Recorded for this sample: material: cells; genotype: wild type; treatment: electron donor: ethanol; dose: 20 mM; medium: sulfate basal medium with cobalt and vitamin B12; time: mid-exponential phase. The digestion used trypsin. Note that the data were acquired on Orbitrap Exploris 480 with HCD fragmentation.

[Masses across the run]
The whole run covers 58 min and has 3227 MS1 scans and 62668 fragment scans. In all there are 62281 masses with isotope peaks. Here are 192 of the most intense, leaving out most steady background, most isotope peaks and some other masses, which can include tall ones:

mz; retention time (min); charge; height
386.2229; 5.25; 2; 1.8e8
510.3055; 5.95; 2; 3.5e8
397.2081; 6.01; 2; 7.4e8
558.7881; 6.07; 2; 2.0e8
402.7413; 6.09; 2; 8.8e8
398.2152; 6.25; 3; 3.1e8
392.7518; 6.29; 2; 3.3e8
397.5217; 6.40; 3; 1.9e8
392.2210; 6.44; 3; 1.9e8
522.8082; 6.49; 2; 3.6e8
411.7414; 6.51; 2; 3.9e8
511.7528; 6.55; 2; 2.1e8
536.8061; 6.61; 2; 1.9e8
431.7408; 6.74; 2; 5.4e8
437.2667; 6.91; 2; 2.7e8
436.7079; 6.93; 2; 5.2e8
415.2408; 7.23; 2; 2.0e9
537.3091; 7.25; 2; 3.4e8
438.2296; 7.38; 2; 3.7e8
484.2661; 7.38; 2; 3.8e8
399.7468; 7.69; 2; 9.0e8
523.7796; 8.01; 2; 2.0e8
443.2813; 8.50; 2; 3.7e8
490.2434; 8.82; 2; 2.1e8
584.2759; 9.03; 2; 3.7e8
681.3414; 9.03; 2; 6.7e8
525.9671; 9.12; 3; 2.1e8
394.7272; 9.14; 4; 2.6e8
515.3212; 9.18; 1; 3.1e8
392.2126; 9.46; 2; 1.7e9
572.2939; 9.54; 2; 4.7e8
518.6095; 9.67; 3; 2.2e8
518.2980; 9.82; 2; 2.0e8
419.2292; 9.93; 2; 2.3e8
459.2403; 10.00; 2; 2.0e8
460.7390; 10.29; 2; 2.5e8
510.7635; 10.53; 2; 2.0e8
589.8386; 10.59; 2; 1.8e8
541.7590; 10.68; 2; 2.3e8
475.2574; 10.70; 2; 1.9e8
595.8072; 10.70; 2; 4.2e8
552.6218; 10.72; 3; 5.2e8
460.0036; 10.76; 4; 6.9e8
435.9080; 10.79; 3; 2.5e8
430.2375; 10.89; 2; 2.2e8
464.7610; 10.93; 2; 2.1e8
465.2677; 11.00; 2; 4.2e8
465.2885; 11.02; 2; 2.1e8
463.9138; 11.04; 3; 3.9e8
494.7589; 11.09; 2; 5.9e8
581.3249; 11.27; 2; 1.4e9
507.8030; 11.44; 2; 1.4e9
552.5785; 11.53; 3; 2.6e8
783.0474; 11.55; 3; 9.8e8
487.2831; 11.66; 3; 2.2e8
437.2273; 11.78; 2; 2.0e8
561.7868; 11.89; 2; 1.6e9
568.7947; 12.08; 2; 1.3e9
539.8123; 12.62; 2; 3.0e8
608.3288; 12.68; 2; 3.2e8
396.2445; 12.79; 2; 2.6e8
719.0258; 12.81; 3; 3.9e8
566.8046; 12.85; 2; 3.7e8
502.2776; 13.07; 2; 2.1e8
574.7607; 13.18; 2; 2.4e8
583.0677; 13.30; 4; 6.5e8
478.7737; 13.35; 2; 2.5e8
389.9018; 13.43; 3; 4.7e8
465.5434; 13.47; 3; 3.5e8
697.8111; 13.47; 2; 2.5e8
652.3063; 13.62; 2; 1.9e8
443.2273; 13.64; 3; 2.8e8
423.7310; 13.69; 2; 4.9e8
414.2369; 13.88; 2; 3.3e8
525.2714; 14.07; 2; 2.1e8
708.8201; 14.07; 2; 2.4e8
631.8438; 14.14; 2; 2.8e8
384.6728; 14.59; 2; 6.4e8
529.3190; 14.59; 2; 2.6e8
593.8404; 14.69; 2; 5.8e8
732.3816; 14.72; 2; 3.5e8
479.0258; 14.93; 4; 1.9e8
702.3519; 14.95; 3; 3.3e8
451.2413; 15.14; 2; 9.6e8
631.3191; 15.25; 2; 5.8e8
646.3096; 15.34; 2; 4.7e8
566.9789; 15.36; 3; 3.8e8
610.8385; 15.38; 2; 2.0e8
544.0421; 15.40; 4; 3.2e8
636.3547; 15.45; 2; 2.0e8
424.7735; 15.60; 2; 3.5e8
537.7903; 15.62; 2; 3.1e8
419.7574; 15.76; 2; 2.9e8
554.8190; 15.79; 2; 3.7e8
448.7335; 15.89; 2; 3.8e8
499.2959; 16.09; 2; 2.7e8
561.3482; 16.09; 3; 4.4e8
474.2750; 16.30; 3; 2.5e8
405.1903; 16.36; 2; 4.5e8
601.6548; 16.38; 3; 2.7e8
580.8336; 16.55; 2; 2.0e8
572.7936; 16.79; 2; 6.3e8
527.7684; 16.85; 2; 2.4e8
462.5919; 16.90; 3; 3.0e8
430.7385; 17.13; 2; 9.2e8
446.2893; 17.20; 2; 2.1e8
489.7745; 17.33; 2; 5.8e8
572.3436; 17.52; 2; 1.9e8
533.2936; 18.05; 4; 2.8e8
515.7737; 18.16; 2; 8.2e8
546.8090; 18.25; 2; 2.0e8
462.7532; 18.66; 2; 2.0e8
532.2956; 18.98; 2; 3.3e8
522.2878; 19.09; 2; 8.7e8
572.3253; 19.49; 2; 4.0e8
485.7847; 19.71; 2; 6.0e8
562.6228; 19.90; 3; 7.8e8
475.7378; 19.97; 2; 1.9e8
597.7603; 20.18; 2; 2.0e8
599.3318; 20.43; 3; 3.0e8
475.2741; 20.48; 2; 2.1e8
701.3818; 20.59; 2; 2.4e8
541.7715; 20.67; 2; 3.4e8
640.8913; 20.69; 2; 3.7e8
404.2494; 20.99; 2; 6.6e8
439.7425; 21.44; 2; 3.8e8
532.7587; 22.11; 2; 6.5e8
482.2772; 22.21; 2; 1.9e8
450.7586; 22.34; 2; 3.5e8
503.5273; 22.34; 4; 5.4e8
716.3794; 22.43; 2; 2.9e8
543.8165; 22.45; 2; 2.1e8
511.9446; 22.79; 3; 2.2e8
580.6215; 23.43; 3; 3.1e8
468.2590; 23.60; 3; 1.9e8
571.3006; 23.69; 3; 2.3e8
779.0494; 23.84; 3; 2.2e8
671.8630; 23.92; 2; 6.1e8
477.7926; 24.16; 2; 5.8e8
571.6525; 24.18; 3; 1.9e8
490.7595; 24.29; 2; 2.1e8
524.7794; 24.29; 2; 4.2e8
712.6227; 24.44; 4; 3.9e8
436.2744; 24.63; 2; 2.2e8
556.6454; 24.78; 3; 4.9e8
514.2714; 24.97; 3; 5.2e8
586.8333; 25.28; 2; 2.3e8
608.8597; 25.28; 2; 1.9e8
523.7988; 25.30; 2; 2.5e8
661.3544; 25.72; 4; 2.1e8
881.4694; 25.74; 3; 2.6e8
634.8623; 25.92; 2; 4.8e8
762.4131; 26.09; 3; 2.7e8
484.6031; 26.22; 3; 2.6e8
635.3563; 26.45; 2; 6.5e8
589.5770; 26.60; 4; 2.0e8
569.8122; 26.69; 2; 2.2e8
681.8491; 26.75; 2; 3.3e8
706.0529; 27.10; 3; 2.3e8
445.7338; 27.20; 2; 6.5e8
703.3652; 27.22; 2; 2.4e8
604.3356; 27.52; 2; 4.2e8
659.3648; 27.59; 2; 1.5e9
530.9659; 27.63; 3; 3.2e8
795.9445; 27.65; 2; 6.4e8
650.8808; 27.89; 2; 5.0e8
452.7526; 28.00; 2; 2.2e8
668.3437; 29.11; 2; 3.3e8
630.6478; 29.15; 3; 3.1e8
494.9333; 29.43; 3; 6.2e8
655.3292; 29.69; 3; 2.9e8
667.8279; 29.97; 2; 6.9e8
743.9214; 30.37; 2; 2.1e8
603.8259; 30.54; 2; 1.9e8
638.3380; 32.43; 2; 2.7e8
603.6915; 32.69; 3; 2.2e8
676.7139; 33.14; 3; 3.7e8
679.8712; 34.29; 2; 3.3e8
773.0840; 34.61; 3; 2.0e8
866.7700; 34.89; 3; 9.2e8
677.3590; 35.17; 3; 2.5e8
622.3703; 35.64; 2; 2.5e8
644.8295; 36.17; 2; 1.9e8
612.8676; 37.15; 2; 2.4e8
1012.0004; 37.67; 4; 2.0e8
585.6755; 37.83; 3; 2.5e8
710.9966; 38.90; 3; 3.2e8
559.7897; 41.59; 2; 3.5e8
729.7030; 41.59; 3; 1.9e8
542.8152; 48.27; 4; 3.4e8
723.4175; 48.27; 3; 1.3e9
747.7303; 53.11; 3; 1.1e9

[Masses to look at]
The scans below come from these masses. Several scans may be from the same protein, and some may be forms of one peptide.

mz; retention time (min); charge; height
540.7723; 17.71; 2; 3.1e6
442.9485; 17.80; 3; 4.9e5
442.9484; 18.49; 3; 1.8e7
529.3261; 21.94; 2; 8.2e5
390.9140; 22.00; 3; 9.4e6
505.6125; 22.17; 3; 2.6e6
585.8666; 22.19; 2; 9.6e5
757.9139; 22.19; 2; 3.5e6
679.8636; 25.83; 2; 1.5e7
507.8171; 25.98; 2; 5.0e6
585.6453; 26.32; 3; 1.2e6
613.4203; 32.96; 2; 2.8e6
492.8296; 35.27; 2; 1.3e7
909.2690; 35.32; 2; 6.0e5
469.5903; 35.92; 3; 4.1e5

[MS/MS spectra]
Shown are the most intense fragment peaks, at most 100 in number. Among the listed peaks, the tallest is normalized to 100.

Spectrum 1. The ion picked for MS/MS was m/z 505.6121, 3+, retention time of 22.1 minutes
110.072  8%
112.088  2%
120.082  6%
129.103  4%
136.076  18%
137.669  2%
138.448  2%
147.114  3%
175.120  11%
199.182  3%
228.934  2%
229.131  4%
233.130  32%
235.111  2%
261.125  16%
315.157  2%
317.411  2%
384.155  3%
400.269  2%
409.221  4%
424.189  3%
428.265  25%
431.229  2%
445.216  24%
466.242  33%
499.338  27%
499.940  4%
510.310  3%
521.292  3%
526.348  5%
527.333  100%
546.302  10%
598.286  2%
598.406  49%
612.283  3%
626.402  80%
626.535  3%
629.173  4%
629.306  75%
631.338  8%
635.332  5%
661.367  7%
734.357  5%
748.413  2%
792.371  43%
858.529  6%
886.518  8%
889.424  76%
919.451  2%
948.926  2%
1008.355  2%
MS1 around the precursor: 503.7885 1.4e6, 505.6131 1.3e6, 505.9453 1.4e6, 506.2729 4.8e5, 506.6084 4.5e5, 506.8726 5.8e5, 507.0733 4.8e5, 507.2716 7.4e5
Ion assignments: y1 +R = 175.120, y3 +YA = 409.221, y4 +G = 466.242, y5 +Y = 629.306, y5++ = 315.157, y6 +Y = 792.371, y7 +P = 889.424, y7++ = 445.216, b4 = 428.265, b5 +V = 527.333, b6 +V = 626.402, b8 +PY = 886.518, b11++ +YGY = 635.332, y2-NH3 = 229.131, y5-NH3 = 612.283, b2-NH3++ = 120.082, b5-NH3 = 510.310, a4 = 400.269, a5 = 499.338, a6 = 598.406, a8 = 858.529, p-NH3+++ = 499.940, internal PY-CO = 233.130, internal YA = 235.111, internal PY = 261.125, internal YYG = 384.155, internal PYY = 424.189, imm. R-NH3 = 112.088, imm. Y = 136.076
Hits:
#1 RVTAVVPYYGYAR (prob. 99%)

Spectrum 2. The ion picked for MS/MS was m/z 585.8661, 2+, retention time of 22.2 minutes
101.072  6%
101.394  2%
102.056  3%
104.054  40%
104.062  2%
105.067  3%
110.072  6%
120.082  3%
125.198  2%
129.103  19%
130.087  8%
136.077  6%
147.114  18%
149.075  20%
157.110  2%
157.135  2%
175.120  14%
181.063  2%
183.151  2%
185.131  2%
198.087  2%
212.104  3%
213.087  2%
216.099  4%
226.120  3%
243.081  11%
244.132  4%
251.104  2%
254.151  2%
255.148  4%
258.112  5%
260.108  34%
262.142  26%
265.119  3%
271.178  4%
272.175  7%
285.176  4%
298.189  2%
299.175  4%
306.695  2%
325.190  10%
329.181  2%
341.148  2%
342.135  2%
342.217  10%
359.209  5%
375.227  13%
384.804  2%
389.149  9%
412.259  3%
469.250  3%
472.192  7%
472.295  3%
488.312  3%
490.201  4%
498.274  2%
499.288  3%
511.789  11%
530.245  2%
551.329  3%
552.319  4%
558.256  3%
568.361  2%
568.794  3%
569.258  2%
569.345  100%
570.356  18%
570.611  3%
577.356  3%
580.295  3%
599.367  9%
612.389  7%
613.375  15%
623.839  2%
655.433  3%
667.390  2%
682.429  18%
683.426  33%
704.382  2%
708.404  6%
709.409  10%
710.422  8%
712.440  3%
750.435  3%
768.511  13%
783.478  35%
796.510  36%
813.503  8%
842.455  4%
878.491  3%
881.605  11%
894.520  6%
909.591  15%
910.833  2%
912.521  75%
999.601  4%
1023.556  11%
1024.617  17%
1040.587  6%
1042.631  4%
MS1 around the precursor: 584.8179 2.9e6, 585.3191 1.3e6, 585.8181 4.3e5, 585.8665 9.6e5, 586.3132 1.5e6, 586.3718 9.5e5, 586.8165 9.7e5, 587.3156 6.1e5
Ion assignments: y1 +K = 147.114, y2 +D = 262.142, y3 +I = 375.227, y4 +I = 488.312, b6 = 612.389, b6++ = 306.695, b7 +A = 683.426, b7++ = 342.217, b8 +I = 796.510, b9 +I = 909.591, b10 +D = 1024.617, y1-H2O = 129.103, y1-NH3 = 130.087, y2-H2O = 244.132, a7 = 655.433, a8 = 768.511, a9 = 881.605, p-NH3++ = 577.356
Hits:
#1 RLGATLAIIDK (prob. 65%)
Looks chimeric with: MQETLPLSPR, 2+, precursor 586.31. Ions: y1 = 175.120, b2 = 260.108, y2 = 272.175, y3 = 359.209, b3 = 389.149, y4 = 472.295, b4 = 490.201, y5 = 569.345, y6 = 682.429, y7 = 783.478, y8 = 912.521, y9 = 1040.587

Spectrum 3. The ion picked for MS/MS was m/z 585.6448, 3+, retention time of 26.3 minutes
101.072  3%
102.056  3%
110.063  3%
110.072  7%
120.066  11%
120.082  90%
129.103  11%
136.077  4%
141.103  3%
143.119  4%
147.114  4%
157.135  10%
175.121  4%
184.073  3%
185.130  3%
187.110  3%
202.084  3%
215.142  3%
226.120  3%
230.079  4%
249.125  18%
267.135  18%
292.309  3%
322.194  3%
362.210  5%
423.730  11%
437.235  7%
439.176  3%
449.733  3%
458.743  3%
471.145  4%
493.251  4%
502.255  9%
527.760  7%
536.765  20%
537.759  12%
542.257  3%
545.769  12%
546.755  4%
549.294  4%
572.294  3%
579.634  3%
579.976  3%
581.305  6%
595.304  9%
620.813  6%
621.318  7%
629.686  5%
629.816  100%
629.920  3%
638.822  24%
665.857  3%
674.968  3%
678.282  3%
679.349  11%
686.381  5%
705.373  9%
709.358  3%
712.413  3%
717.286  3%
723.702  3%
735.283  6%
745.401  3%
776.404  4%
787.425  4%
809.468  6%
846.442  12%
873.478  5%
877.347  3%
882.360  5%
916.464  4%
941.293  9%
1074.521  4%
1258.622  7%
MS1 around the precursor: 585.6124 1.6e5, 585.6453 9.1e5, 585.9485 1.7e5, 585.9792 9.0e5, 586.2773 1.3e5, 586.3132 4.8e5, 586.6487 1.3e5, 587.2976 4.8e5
Ion assignments: y1 +T = 120.066, y2 +F = 267.135, b2 +AI = 185.130, b3 +H = 322.194, b6 +NIH = 686.381, b7 +T = 787.425, b8 +E = 916.464, b8++ = 458.743, b9++ +S = 502.255, b10++ +S = 545.769, b11++ +V = 595.304, b12++ +S = 638.822, y1-H2O = 102.056, y2-H2O = 249.125, y3-H2O = 362.210, b8-H2O++ = 449.733, b9-H2O++ = 493.251, b10-H2O++ = 536.765, b12-H2O = 1258.622, b12-H2O++ = 629.816, b13-H2O++ = 679.349, a2 = 157.135, p-H2O+++ = 579.634, p-NH3+++ = 579.976, internal SV = 187.110, imm. H = 110.072, imm. F = 120.082
Hits:
#1 AIHNIHTESSVSVLFT (prob. 99%)

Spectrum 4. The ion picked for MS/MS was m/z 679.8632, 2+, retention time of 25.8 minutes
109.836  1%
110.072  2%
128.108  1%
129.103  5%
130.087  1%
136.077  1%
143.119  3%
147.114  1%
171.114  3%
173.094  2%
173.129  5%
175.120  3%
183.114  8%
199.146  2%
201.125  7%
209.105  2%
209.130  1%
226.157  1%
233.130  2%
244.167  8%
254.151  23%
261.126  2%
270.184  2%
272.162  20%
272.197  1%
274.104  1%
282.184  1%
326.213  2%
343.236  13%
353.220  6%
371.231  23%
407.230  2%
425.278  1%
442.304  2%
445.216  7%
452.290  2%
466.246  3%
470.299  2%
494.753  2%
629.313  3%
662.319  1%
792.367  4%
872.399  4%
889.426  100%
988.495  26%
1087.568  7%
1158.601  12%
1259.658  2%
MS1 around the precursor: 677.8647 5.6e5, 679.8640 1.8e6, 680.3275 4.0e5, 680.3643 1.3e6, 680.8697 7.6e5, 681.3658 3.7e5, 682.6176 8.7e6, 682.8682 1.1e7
Compared with scan 1, this peptide measures about 156.10 Da lighter. The peaks in common include scan 1's y1, y4, y5, y6, y7 and y7++. Moved by the same mass: that scan's b4 to 272.162 (b3 here), b5 to 371.231 (b4 here), b6 to 470.299 (b5 here).
Ion assignments: y1 +R = 175.120, y4 +GYA = 466.246, y5 +Y = 629.313, y6 +Y = 792.367, y7 +P = 889.426, y7++ = 445.216, y8 +V = 988.495, y8++ = 494.753, y9 +V = 1087.568, y10 +A = 1158.601, y11 +T = 1259.658, b2 +VT = 201.125, b3 +A = 272.162, b4 +V = 371.231, b5 +V = 470.299, y7-NH3 = 872.399, b2-H2O = 183.114, b3-H2O = 254.151, b4-H2O = 353.220, b5-H2O = 452.290, a2 = 173.129, a3 = 244.167, a4 = 343.236, a5 = 442.304, internal AV-CO = 143.119, internal AV = 171.114, internal TA = 173.094, internal VV = 199.146, internal PY-CO = 233.130, internal PY = 261.126, internal AVV = 270.184, imm. Y = 136.077
Hits:
#1 VTAVVPYYGYAR (prob. 99%)

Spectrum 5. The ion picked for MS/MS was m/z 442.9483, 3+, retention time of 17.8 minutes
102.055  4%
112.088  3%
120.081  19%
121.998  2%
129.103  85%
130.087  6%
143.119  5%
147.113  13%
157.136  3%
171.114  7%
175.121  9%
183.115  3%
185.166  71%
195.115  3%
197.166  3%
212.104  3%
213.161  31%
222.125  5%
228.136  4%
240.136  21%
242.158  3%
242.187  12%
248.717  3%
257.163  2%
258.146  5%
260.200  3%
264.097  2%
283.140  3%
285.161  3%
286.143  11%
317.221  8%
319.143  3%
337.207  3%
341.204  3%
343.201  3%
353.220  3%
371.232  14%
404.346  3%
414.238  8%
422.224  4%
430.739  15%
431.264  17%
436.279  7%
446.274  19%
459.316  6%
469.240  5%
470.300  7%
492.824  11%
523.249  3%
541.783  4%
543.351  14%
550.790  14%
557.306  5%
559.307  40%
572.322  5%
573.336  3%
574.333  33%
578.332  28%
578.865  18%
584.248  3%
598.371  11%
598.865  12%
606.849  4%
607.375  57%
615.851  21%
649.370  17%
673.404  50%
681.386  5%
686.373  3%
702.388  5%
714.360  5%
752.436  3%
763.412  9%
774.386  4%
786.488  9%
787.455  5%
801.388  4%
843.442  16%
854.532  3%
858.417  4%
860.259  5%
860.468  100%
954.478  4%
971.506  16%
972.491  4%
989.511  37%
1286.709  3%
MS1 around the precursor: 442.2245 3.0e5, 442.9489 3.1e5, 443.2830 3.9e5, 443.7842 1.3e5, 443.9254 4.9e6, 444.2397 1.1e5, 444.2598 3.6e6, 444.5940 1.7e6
Ion assignments: y1 +R = 175.121, y3 +KR = 459.316, y7++ = 436.279, y8++ +L = 492.824, y9++ +T = 543.351, y10++ +A = 578.865, y11++ +G = 607.375, b2 +LG = 171.114, b4 +AT = 343.201, y7-NH3 = 854.532, y11-H2O++ = 598.371, y11-NH3++ = 598.865, a2 = 143.119, imm. R-NH3 = 112.088
Hits:
#1 LGATLAIIDKRR (prob. 98%)

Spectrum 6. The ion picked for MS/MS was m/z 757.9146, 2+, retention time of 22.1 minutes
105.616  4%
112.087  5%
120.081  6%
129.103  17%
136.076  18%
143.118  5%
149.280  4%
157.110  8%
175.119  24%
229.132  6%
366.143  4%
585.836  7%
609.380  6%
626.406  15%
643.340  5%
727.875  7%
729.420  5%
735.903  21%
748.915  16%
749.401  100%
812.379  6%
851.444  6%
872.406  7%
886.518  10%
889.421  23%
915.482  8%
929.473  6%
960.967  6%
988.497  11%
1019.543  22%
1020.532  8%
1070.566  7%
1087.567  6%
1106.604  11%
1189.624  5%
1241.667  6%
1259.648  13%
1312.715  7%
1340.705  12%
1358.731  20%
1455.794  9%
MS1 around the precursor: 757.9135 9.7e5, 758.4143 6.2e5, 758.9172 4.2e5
Same neutral mass as scan 1, in a different charge state and at about the same time. Shared peaks include scan 1's b6, b8, y1 and y7.
Ion assignments: y1 +R = 175.119, y7 = 889.421, y8 +V = 988.497, y9 +V = 1087.567, y11 +TA = 1259.648, y12 +V = 1358.731, b6 = 626.406, b8 +PY = 886.518, b10 +YG = 1106.604, b12 +YA = 1340.705, y1-H2O = 157.110, y2-NH3 = 229.132, y7-NH3 = 872.406, b6-NH3 = 609.380, a12 = 1312.715, p-H2O++ = 748.915, p-NH3++ = 749.401, imm. R-NH3 = 112.087, imm. Y = 136.076
Hits:
#1 RVTAVVPYYGYAR (prob. 99%)

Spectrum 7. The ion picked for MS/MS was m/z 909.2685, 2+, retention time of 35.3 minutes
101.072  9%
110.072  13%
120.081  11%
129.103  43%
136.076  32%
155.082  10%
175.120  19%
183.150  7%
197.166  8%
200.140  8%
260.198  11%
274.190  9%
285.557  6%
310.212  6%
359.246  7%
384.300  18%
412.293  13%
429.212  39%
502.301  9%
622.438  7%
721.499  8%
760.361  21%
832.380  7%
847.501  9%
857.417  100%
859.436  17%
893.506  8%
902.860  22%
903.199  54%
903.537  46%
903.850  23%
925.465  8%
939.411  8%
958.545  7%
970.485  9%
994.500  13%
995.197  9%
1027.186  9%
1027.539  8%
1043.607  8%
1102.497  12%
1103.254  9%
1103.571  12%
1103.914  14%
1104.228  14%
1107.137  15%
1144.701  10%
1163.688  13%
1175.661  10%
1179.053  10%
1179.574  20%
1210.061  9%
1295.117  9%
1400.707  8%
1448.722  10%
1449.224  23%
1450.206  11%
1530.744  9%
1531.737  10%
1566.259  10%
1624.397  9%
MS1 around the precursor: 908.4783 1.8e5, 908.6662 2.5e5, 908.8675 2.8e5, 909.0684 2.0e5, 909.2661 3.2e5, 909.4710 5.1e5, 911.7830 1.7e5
Ion assignments: no assignments
Hits: none found

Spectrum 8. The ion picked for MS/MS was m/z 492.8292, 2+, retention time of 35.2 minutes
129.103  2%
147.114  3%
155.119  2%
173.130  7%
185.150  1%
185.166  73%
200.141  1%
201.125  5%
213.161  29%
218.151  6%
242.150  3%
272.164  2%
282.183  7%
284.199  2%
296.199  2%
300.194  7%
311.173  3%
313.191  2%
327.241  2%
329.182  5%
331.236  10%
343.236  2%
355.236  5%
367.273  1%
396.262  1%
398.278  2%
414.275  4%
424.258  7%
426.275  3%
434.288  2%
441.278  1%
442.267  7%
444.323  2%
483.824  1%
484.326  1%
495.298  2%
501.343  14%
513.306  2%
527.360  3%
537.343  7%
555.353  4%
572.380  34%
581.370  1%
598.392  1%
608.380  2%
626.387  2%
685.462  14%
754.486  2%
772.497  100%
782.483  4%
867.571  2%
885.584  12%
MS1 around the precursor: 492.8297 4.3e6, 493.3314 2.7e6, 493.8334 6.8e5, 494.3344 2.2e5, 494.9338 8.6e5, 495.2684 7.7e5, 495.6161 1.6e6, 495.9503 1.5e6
Ion assignments: y1 +K = 147.114, y2 +A = 218.151, y3 +L = 331.236, y4 +L = 444.323, y5 +G = 501.343, y6 +A = 572.380, y7 +I = 685.462, y7++ = 343.236, y8 +S = 772.497, y9 +L = 885.584, b2 +VL = 213.161, b3 +S = 300.194, y1-H2O = 129.103, y2-H2O = 200.141, y2-NH3 = 201.125, y6-NH3 = 555.353, y8-H2O = 754.486, y9-H2O = 867.571, y9-H2O++ = 434.288, b3-H2O = 282.183, a2 = 185.166, p-H2O++ = 483.824, internal IAG = 242.150, internal SIA = 272.164, internal GLL = 284.199, internal SIAG = 329.182, internal IAGL = 355.236, p-H2O++ isotope = 484.326
Hits:
#1 VLSIAGLLAK (prob. 99%)

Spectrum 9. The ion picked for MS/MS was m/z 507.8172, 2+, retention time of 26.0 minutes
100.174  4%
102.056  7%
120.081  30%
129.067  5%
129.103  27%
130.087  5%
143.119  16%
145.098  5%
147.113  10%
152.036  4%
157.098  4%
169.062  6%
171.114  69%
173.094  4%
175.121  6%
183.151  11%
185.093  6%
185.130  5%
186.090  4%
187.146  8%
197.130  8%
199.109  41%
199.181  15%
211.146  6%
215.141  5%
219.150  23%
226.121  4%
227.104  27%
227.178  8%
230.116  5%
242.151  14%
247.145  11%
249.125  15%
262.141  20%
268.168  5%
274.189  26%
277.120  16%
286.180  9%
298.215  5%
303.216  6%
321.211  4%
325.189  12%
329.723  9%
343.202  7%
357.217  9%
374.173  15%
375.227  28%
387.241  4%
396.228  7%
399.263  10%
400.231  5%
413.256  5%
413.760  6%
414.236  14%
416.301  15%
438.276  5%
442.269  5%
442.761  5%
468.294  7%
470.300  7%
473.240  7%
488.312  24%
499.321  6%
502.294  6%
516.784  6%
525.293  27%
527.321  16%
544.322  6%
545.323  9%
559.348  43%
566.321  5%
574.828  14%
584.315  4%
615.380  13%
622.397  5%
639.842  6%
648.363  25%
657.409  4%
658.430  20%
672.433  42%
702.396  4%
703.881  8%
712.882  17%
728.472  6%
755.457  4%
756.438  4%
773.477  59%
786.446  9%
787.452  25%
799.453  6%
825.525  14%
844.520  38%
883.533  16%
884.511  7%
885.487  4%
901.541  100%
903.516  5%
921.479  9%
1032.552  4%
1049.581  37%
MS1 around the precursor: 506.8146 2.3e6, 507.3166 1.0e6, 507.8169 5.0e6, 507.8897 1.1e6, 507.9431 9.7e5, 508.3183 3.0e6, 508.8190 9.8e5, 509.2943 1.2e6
Against scan 5, this peptide measures about 312.20 Da lighter. The peaks in common include scan 5's b2 and b4. Shifted by that mass, divided by the ion's charge: that scan's y3 to 147.113 (y1 here), y9++ to 387.241 (y7++ here).
Ion assignments: y1 +K = 147.113, y2 +D = 262.141, y3 +I = 375.227, y4 +I = 488.312, y5 +A = 559.348, y6 +L = 672.433, y7 +T = 773.477, y7++ = 387.241, y8 +A = 844.520, y9 +G = 901.541, b2 +LG = 171.114, b3 +A = 242.151, b4 +T = 343.202, b6 +LA = 527.321, y1-H2O = 129.103, y1-NH3 = 130.087, y3-H2O = 357.217, y4-H2O = 470.300, y8-H2O++ = 413.760, y9-H2O = 883.533, y9-NH3 = 884.511, y9-H2O++ = 442.269, y9-NH3++ = 442.761, b4-H2O = 325.189, b5-H2O = 438.276, b7-H2O = 622.397, a2 = 143.119, internal GA = 129.067, internal AT-CO = 145.098, internal AT = 173.094, internal LA = 185.130, internal TL-CO = 187.146, internal TL-H2O = 197.130, internal II-CO = 199.181, internal TL = 215.141, internal II = 227.178, internal GAT = 230.116, internal ATL-H2O = 268.168, internal ATL = 286.180, internal LAI = 298.215, internal TLAI = 399.263
Hits:
#1 LGATLAIIDK (prob. 99%)

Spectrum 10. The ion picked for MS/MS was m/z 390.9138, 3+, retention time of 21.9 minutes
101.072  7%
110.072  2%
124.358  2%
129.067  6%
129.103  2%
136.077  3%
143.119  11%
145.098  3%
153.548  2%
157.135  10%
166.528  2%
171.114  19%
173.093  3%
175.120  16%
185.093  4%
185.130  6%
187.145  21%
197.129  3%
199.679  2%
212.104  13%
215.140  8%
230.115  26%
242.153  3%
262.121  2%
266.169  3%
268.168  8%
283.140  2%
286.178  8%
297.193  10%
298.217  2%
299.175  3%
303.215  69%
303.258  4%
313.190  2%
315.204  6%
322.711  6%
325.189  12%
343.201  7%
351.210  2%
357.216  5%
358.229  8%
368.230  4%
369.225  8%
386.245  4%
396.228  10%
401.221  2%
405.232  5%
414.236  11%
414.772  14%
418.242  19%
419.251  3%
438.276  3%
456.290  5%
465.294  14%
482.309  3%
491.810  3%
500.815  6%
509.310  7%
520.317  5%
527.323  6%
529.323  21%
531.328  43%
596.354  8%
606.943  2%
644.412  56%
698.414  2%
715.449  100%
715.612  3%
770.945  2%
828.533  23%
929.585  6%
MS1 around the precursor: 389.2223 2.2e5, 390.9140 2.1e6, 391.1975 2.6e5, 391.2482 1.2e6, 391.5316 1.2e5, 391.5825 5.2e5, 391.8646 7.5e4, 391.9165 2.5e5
Against scan 9, the neutral mass is about 156.10 Da heavier. The peaks in common include that scan's b2, b3, b4 and b6. Shifted by that mass: that scan's y1 to 303.215 (y2 here), y2 to 418.242 (y3 here), y3 to 531.328 (y4 here), y4 to 644.412 (y5 here), y5 to 715.449 (y6 here).
Ion assignments: y1 +R = 175.120, y2 +K = 303.215, y3 +D = 418.242, y4 +I = 531.328, y4++ = 266.169, y5 +I = 644.412, y5++ = 322.711, y6 +A = 715.449, y6++ = 358.229, y7 +L = 828.533, y7++ = 414.772, y8 +T = 929.585, y8++ = 465.294, y9++ +A = 500.815, y10++ +G = 529.323, b2 +LG = 171.114, b3 +A = 242.153, b4 +T = 343.201, b5 +L = 456.290, b6 +A = 527.323, y3-NH3 = 401.221, y9-H2O++ = 491.810, y10-H2O++ = 520.317, b4-H2O = 325.189, b5-H2O = 438.276, b6-H2O = 509.310, a2 = 143.119, a4 = 315.204, internal GA-CO = 101.072, internal GA = 129.067, internal AT-CO = 145.098, internal LA-CO = 157.135, internal AT = 173.093, internal LA = 185.130, internal TL-CO = 187.145, internal TL-H2O = 197.129, internal GAT-H2O = 212.104, internal TL = 215.140, internal GAT = 230.115, internal ATL-H2O = 268.168, internal ATL = 286.178, internal LAI = 298.217, internal IDK = 357.216
Hits:
#1 LGATLAIIDKR (prob. 99%)

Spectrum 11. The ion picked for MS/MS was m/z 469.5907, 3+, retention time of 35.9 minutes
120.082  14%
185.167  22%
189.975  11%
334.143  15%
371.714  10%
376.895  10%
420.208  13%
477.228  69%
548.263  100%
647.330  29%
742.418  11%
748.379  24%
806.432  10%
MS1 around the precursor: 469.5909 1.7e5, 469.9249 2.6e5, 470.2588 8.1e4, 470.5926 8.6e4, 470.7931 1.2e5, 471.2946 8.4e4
Ion assignments: y3 +MNR = 420.208, y4 +G = 477.228, y5 +A = 548.263, y6 +V = 647.330, y7 +T = 748.379, b7-H2O = 742.418, a2 = 185.167, internal ADF = 334.143, imm. F = 120.082
Hits:
#1 LVADFLTVAGMNR (prob. 90%)

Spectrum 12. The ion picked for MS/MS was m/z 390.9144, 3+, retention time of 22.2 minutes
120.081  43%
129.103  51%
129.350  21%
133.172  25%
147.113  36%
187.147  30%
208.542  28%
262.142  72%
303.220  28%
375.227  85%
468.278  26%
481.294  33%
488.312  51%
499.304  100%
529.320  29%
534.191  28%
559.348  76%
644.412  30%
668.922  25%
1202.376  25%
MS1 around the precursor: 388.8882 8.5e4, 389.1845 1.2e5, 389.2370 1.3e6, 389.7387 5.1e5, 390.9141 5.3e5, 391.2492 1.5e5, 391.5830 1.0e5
Against scan 9, the neutral mass is about 156.10 Da heavier. The peaks in common include scan 9's y1, y2, y3, y4 and y5. Shifted by that mass: scan 9's b4 to 499.304 (b5 here).
Ion assignments: y1 +K = 147.113, y2 +D = 262.142, y3 +I = 375.227, y4 +I = 488.312, y5 +A = 559.348, b5 = 499.304, y1-H2O = 129.103, b5-H2O = 481.294
Hits:
#1 RLGATLAIIDK (prob. 99%)

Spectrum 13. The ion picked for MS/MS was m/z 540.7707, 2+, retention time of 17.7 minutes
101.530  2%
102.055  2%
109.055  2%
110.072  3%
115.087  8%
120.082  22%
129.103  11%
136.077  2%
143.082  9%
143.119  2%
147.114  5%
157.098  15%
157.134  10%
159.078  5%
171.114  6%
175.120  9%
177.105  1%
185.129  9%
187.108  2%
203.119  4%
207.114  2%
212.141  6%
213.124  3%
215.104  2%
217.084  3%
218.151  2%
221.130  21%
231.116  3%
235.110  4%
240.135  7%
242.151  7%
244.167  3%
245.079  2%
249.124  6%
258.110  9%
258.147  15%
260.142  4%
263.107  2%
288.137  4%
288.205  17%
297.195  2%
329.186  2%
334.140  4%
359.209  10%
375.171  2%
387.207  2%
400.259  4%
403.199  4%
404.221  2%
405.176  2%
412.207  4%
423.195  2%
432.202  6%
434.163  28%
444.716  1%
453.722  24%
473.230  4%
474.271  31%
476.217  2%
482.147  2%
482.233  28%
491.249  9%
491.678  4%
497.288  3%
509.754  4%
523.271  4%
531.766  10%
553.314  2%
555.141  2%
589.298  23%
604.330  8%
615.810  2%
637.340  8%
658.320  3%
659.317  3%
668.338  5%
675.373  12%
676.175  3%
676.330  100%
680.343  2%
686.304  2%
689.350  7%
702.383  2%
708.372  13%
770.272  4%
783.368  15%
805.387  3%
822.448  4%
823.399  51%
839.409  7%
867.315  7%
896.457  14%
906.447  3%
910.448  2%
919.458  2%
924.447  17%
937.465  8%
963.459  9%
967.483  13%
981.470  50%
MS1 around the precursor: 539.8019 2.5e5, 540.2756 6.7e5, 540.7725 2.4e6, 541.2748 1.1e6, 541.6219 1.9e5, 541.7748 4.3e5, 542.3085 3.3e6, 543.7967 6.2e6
Ion assignments: y1 +R = 175.120, y2 +I = 288.205, y4 +GE = 474.271, y5 +D = 589.298, y6 +S = 676.330, y7 +F = 823.399, y7++ = 412.207, y8 +T = 924.447, y9 +G = 981.470, b2 +VG = 157.098, b3 +T = 258.147, y6-H2O = 658.320, y7-H2O = 805.387, y7-H2O++ = 403.199, y8-H2O++ = 453.722, y9-H2O = 963.459, y9-H2O++ = 482.233, b3-H2O = 240.135, b4-H2O = 387.207, a2 = 129.103, p-H2O++ = 531.766, internal GT = 159.078, internal FS-CO = 207.114, internal TF-CO = 221.130, internal TF-H2O = 231.116, internal FS = 235.110, internal TF = 249.124, imm. E = 102.055, imm. F = 120.082
Hits:
#1 VGTFSDGEIR (prob. 99%)
Looks chimeric with: AADFAISGEAK, 2+, precursor 540.27. Ions: b2 = 143.082, y1 = 147.114, y2 = 218.151, b3 = 258.110, b4 = 405.176, b5 = 476.217, y5 = 491.249, y6 = 604.330, y7 = 675.373, y9 = 937.465

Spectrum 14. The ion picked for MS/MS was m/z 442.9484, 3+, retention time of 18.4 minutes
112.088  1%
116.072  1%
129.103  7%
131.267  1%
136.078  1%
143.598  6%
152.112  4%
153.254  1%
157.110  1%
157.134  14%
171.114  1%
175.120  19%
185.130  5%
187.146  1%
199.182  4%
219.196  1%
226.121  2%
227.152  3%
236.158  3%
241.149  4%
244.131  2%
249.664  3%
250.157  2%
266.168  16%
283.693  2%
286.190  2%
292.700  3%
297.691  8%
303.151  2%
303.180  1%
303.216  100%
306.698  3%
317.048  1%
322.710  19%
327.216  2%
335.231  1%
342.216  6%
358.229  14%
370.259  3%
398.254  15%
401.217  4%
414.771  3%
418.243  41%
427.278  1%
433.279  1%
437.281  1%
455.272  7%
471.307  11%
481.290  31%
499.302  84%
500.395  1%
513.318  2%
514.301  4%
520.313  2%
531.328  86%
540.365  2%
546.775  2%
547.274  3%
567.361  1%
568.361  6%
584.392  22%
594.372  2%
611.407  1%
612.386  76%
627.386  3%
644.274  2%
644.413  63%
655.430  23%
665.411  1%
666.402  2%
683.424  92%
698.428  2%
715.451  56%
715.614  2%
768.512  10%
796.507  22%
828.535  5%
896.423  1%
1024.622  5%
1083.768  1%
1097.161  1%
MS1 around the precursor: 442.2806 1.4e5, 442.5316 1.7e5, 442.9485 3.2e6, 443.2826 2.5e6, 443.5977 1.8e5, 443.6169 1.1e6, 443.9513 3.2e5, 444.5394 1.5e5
Relative to scan 12, the neutral mass is about 156.10 Da heavier. Recurring here: scan 12's b5. Moved by the same mass: that scan's y1 to 303.216 (y2 here), y2 to 418.243 (y3 here), y3 to 531.328 (y4 here), y4 to 644.413 (y5 here), y5 to 715.451 (y6 here).
Ion assignments: y1 +R = 175.120, y2 +K = 303.216, y2++ = 152.112, y3 +D = 418.243, y4 +I = 531.328, y4++ = 266.168, y5 +I = 644.413, y5++ = 322.710, y6 +A = 715.451, y6++ = 358.229, y7 +L = 828.535, y7++ = 414.771, b3 +RLG = 327.216, b4 +A = 398.254, b5 +T = 499.302, b5++ = 250.157, b6 +L = 612.386, b6++ = 306.698, b7 +A = 683.424, b7++ = 342.216, b8 +I = 796.507, b10 +ID = 1024.622, y1-H2O = 157.110, y2-NH3 = 286.190, y2-NH3++ = 143.598, y3-NH3 = 401.217, y4-H2O = 513.318, y4-NH3 = 514.301, y5-NH3 = 627.386, y6-NH3 = 698.428, b5-H2O = 481.290, b5-H2O++ = 241.149, b6-H2O = 594.372, b6-H2O++ = 297.691, b7-H2O = 665.411, b7-NH3 = 666.402, a4 = 370.259, a5 = 471.307, a6 = 584.392, a7 = 655.430, a8 = 768.512, internal LA-CO = 157.134, internal LG = 171.114, internal LA = 185.130, internal DK = 244.131, imm. R-NH3 = 112.088
Hits:
#1 RLGATLAIIDKR (prob. 99%)

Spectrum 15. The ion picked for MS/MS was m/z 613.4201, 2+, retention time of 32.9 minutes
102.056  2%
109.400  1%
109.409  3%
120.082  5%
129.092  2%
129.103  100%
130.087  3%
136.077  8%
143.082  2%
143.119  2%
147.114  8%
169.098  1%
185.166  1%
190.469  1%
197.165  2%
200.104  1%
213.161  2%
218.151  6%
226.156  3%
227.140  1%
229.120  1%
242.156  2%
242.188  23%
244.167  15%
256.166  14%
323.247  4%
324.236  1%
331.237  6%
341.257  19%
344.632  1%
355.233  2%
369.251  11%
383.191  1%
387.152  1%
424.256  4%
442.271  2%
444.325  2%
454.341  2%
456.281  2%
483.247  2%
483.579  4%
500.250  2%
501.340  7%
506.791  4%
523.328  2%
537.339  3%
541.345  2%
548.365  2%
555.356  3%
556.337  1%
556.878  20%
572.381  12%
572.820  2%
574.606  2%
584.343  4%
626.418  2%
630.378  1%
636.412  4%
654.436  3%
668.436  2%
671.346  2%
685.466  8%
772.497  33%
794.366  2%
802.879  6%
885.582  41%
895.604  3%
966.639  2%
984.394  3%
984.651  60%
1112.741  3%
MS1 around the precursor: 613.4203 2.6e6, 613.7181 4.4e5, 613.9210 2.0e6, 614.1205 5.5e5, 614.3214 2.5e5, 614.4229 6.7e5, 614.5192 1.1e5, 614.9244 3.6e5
Relative to scan 8, this peptide measures about 241.18 Da heavier. Shared peaks include scan 8's y2, y3, y4, y5, y6, y7, y8 and y9. Moved by the same mass: scan 8's b2 to 454.341 (b4 here).
Ion assignments: y1 +K = 147.114, y2 +A = 218.151, y3 +L = 331.237, y4 +L = 444.325, y5 +G = 501.340, y6 +A = 572.381, y7 +I = 685.466, y8 +S = 772.497, y9 +L = 885.582, y10 +V = 984.651, y11 +K = 1112.741, y11++ = 556.878, b2 +IK = 242.188, b3 +V = 341.257, b4 +L = 454.341, b9 = 895.604, y1-H2O = 129.103, y1-NH3 = 130.087, y6-NH3 = 555.356, y7-NH3 = 668.436, y10-H2O = 966.639, y11-NH3++ = 548.365, b3-H2O = 323.247, internal VL-CO = 185.166, internal VL = 213.161, internal IAGL = 355.233
Hits:
#1 IKVLSIAGLLAK (prob. 99%)

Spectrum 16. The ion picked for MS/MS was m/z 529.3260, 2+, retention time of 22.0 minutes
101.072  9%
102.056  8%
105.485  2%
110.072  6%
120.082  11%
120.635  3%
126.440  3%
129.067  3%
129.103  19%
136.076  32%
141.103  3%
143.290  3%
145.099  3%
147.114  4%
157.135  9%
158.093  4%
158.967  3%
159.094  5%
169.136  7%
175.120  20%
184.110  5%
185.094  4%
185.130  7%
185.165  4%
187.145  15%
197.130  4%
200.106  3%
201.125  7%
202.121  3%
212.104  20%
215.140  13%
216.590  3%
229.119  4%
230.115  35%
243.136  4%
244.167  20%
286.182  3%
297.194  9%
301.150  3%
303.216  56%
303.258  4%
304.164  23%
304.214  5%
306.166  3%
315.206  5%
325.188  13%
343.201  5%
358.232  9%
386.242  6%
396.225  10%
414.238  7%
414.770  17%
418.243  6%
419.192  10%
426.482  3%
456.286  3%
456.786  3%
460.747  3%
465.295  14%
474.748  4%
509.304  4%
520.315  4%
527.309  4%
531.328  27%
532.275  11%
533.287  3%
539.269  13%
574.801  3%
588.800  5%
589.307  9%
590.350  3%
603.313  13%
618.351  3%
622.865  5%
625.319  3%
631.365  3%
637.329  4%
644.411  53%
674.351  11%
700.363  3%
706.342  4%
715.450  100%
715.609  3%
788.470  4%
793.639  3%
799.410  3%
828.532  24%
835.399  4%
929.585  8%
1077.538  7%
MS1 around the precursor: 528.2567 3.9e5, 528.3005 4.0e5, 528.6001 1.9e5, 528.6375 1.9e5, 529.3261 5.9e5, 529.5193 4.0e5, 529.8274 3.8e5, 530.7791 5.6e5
Compared with scan 10, this peptide measures about 113.08 Da lighter. The peaks in common include that scan's y4, y5, y6, y6++, y7, y7++, y8 and y8++. Moved by the same mass: scan 10's b3 to 129.067 (b2 here), b4 to 230.115 (b3 here), b5 to 343.201 (b4 here), b6 to 414.238 (b5 here).
Ion assignments: y1 +R = 175.120, y2 +K = 303.216, y3 +D = 418.243, y4 +I = 531.328, y5 +I = 644.411, y6 +A = 715.450, y6++ = 358.232, y7 +L = 828.532, y7++ = 414.770, y8 +T = 929.585, y8++ = 465.295, b2 +GA = 129.067, b3 +T = 230.115, b4 +L = 343.201, b5 +A = 414.238, y1-NH3 = 158.093, y8-H2O++ = 456.286, y8-NH3++ = 456.786, b3-H2O = 212.104, b4-H2O = 325.188, b5-H2O = 396.225, b6-H2O = 509.304, a2 = 101.072, a3 = 202.121, a4 = 315.206, a5 = 386.242, p-H2O++ = 520.315, internal LA-CO = 157.135, internal LA = 185.130, internal TL-CO = 187.145, internal TL-H2O = 197.130, internal ID-CO = 201.125, internal TL = 215.140, internal ID = 229.119
Hits:
#1 GATLAIIDKR (prob. 99%)

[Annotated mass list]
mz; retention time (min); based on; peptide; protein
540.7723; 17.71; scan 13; VGTFSDGEIR; prs
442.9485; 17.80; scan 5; LGATLAIIDKRR; prs
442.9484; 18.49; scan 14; RLGATLAIIDKR; prs
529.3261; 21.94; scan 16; GATLAIIDKR; prs
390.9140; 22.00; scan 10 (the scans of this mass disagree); LGATLAIIDKR; prs
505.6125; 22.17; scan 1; RVTAVVPYYGYAR; prs
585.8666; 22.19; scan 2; RLGATLAIIDK (uncertain); prs, if the peptide is right
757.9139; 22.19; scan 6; RVTAVVPYYGYAR; prs
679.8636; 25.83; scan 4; VTAVVPYYGYAR; prs
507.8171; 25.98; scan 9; LGATLAIIDK; prs
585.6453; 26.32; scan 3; AIHNIHTESSVSVLFT; prs
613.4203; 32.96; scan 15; IKVLSIAGLLAK; prs
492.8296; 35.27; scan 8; VLSIAGLLAK; prs
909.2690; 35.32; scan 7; unknown; -
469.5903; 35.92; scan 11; LVADFLTVAGMNR; prs

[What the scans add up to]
- Scans 1, 3, 4, 5, 6, 8, 9, 10, 11, 12, 13, 14, 15 and 16: 13 peptides of Ribose-phosphate pyrophosphokinase (prs, A0A4V0YQP3, Solidesulfovibrio carbinolicus). These scans cover residues 34-43, 86-98, 113-125, 184-196 and 287-314 of its 314 residues. Scan 2 may belong here too.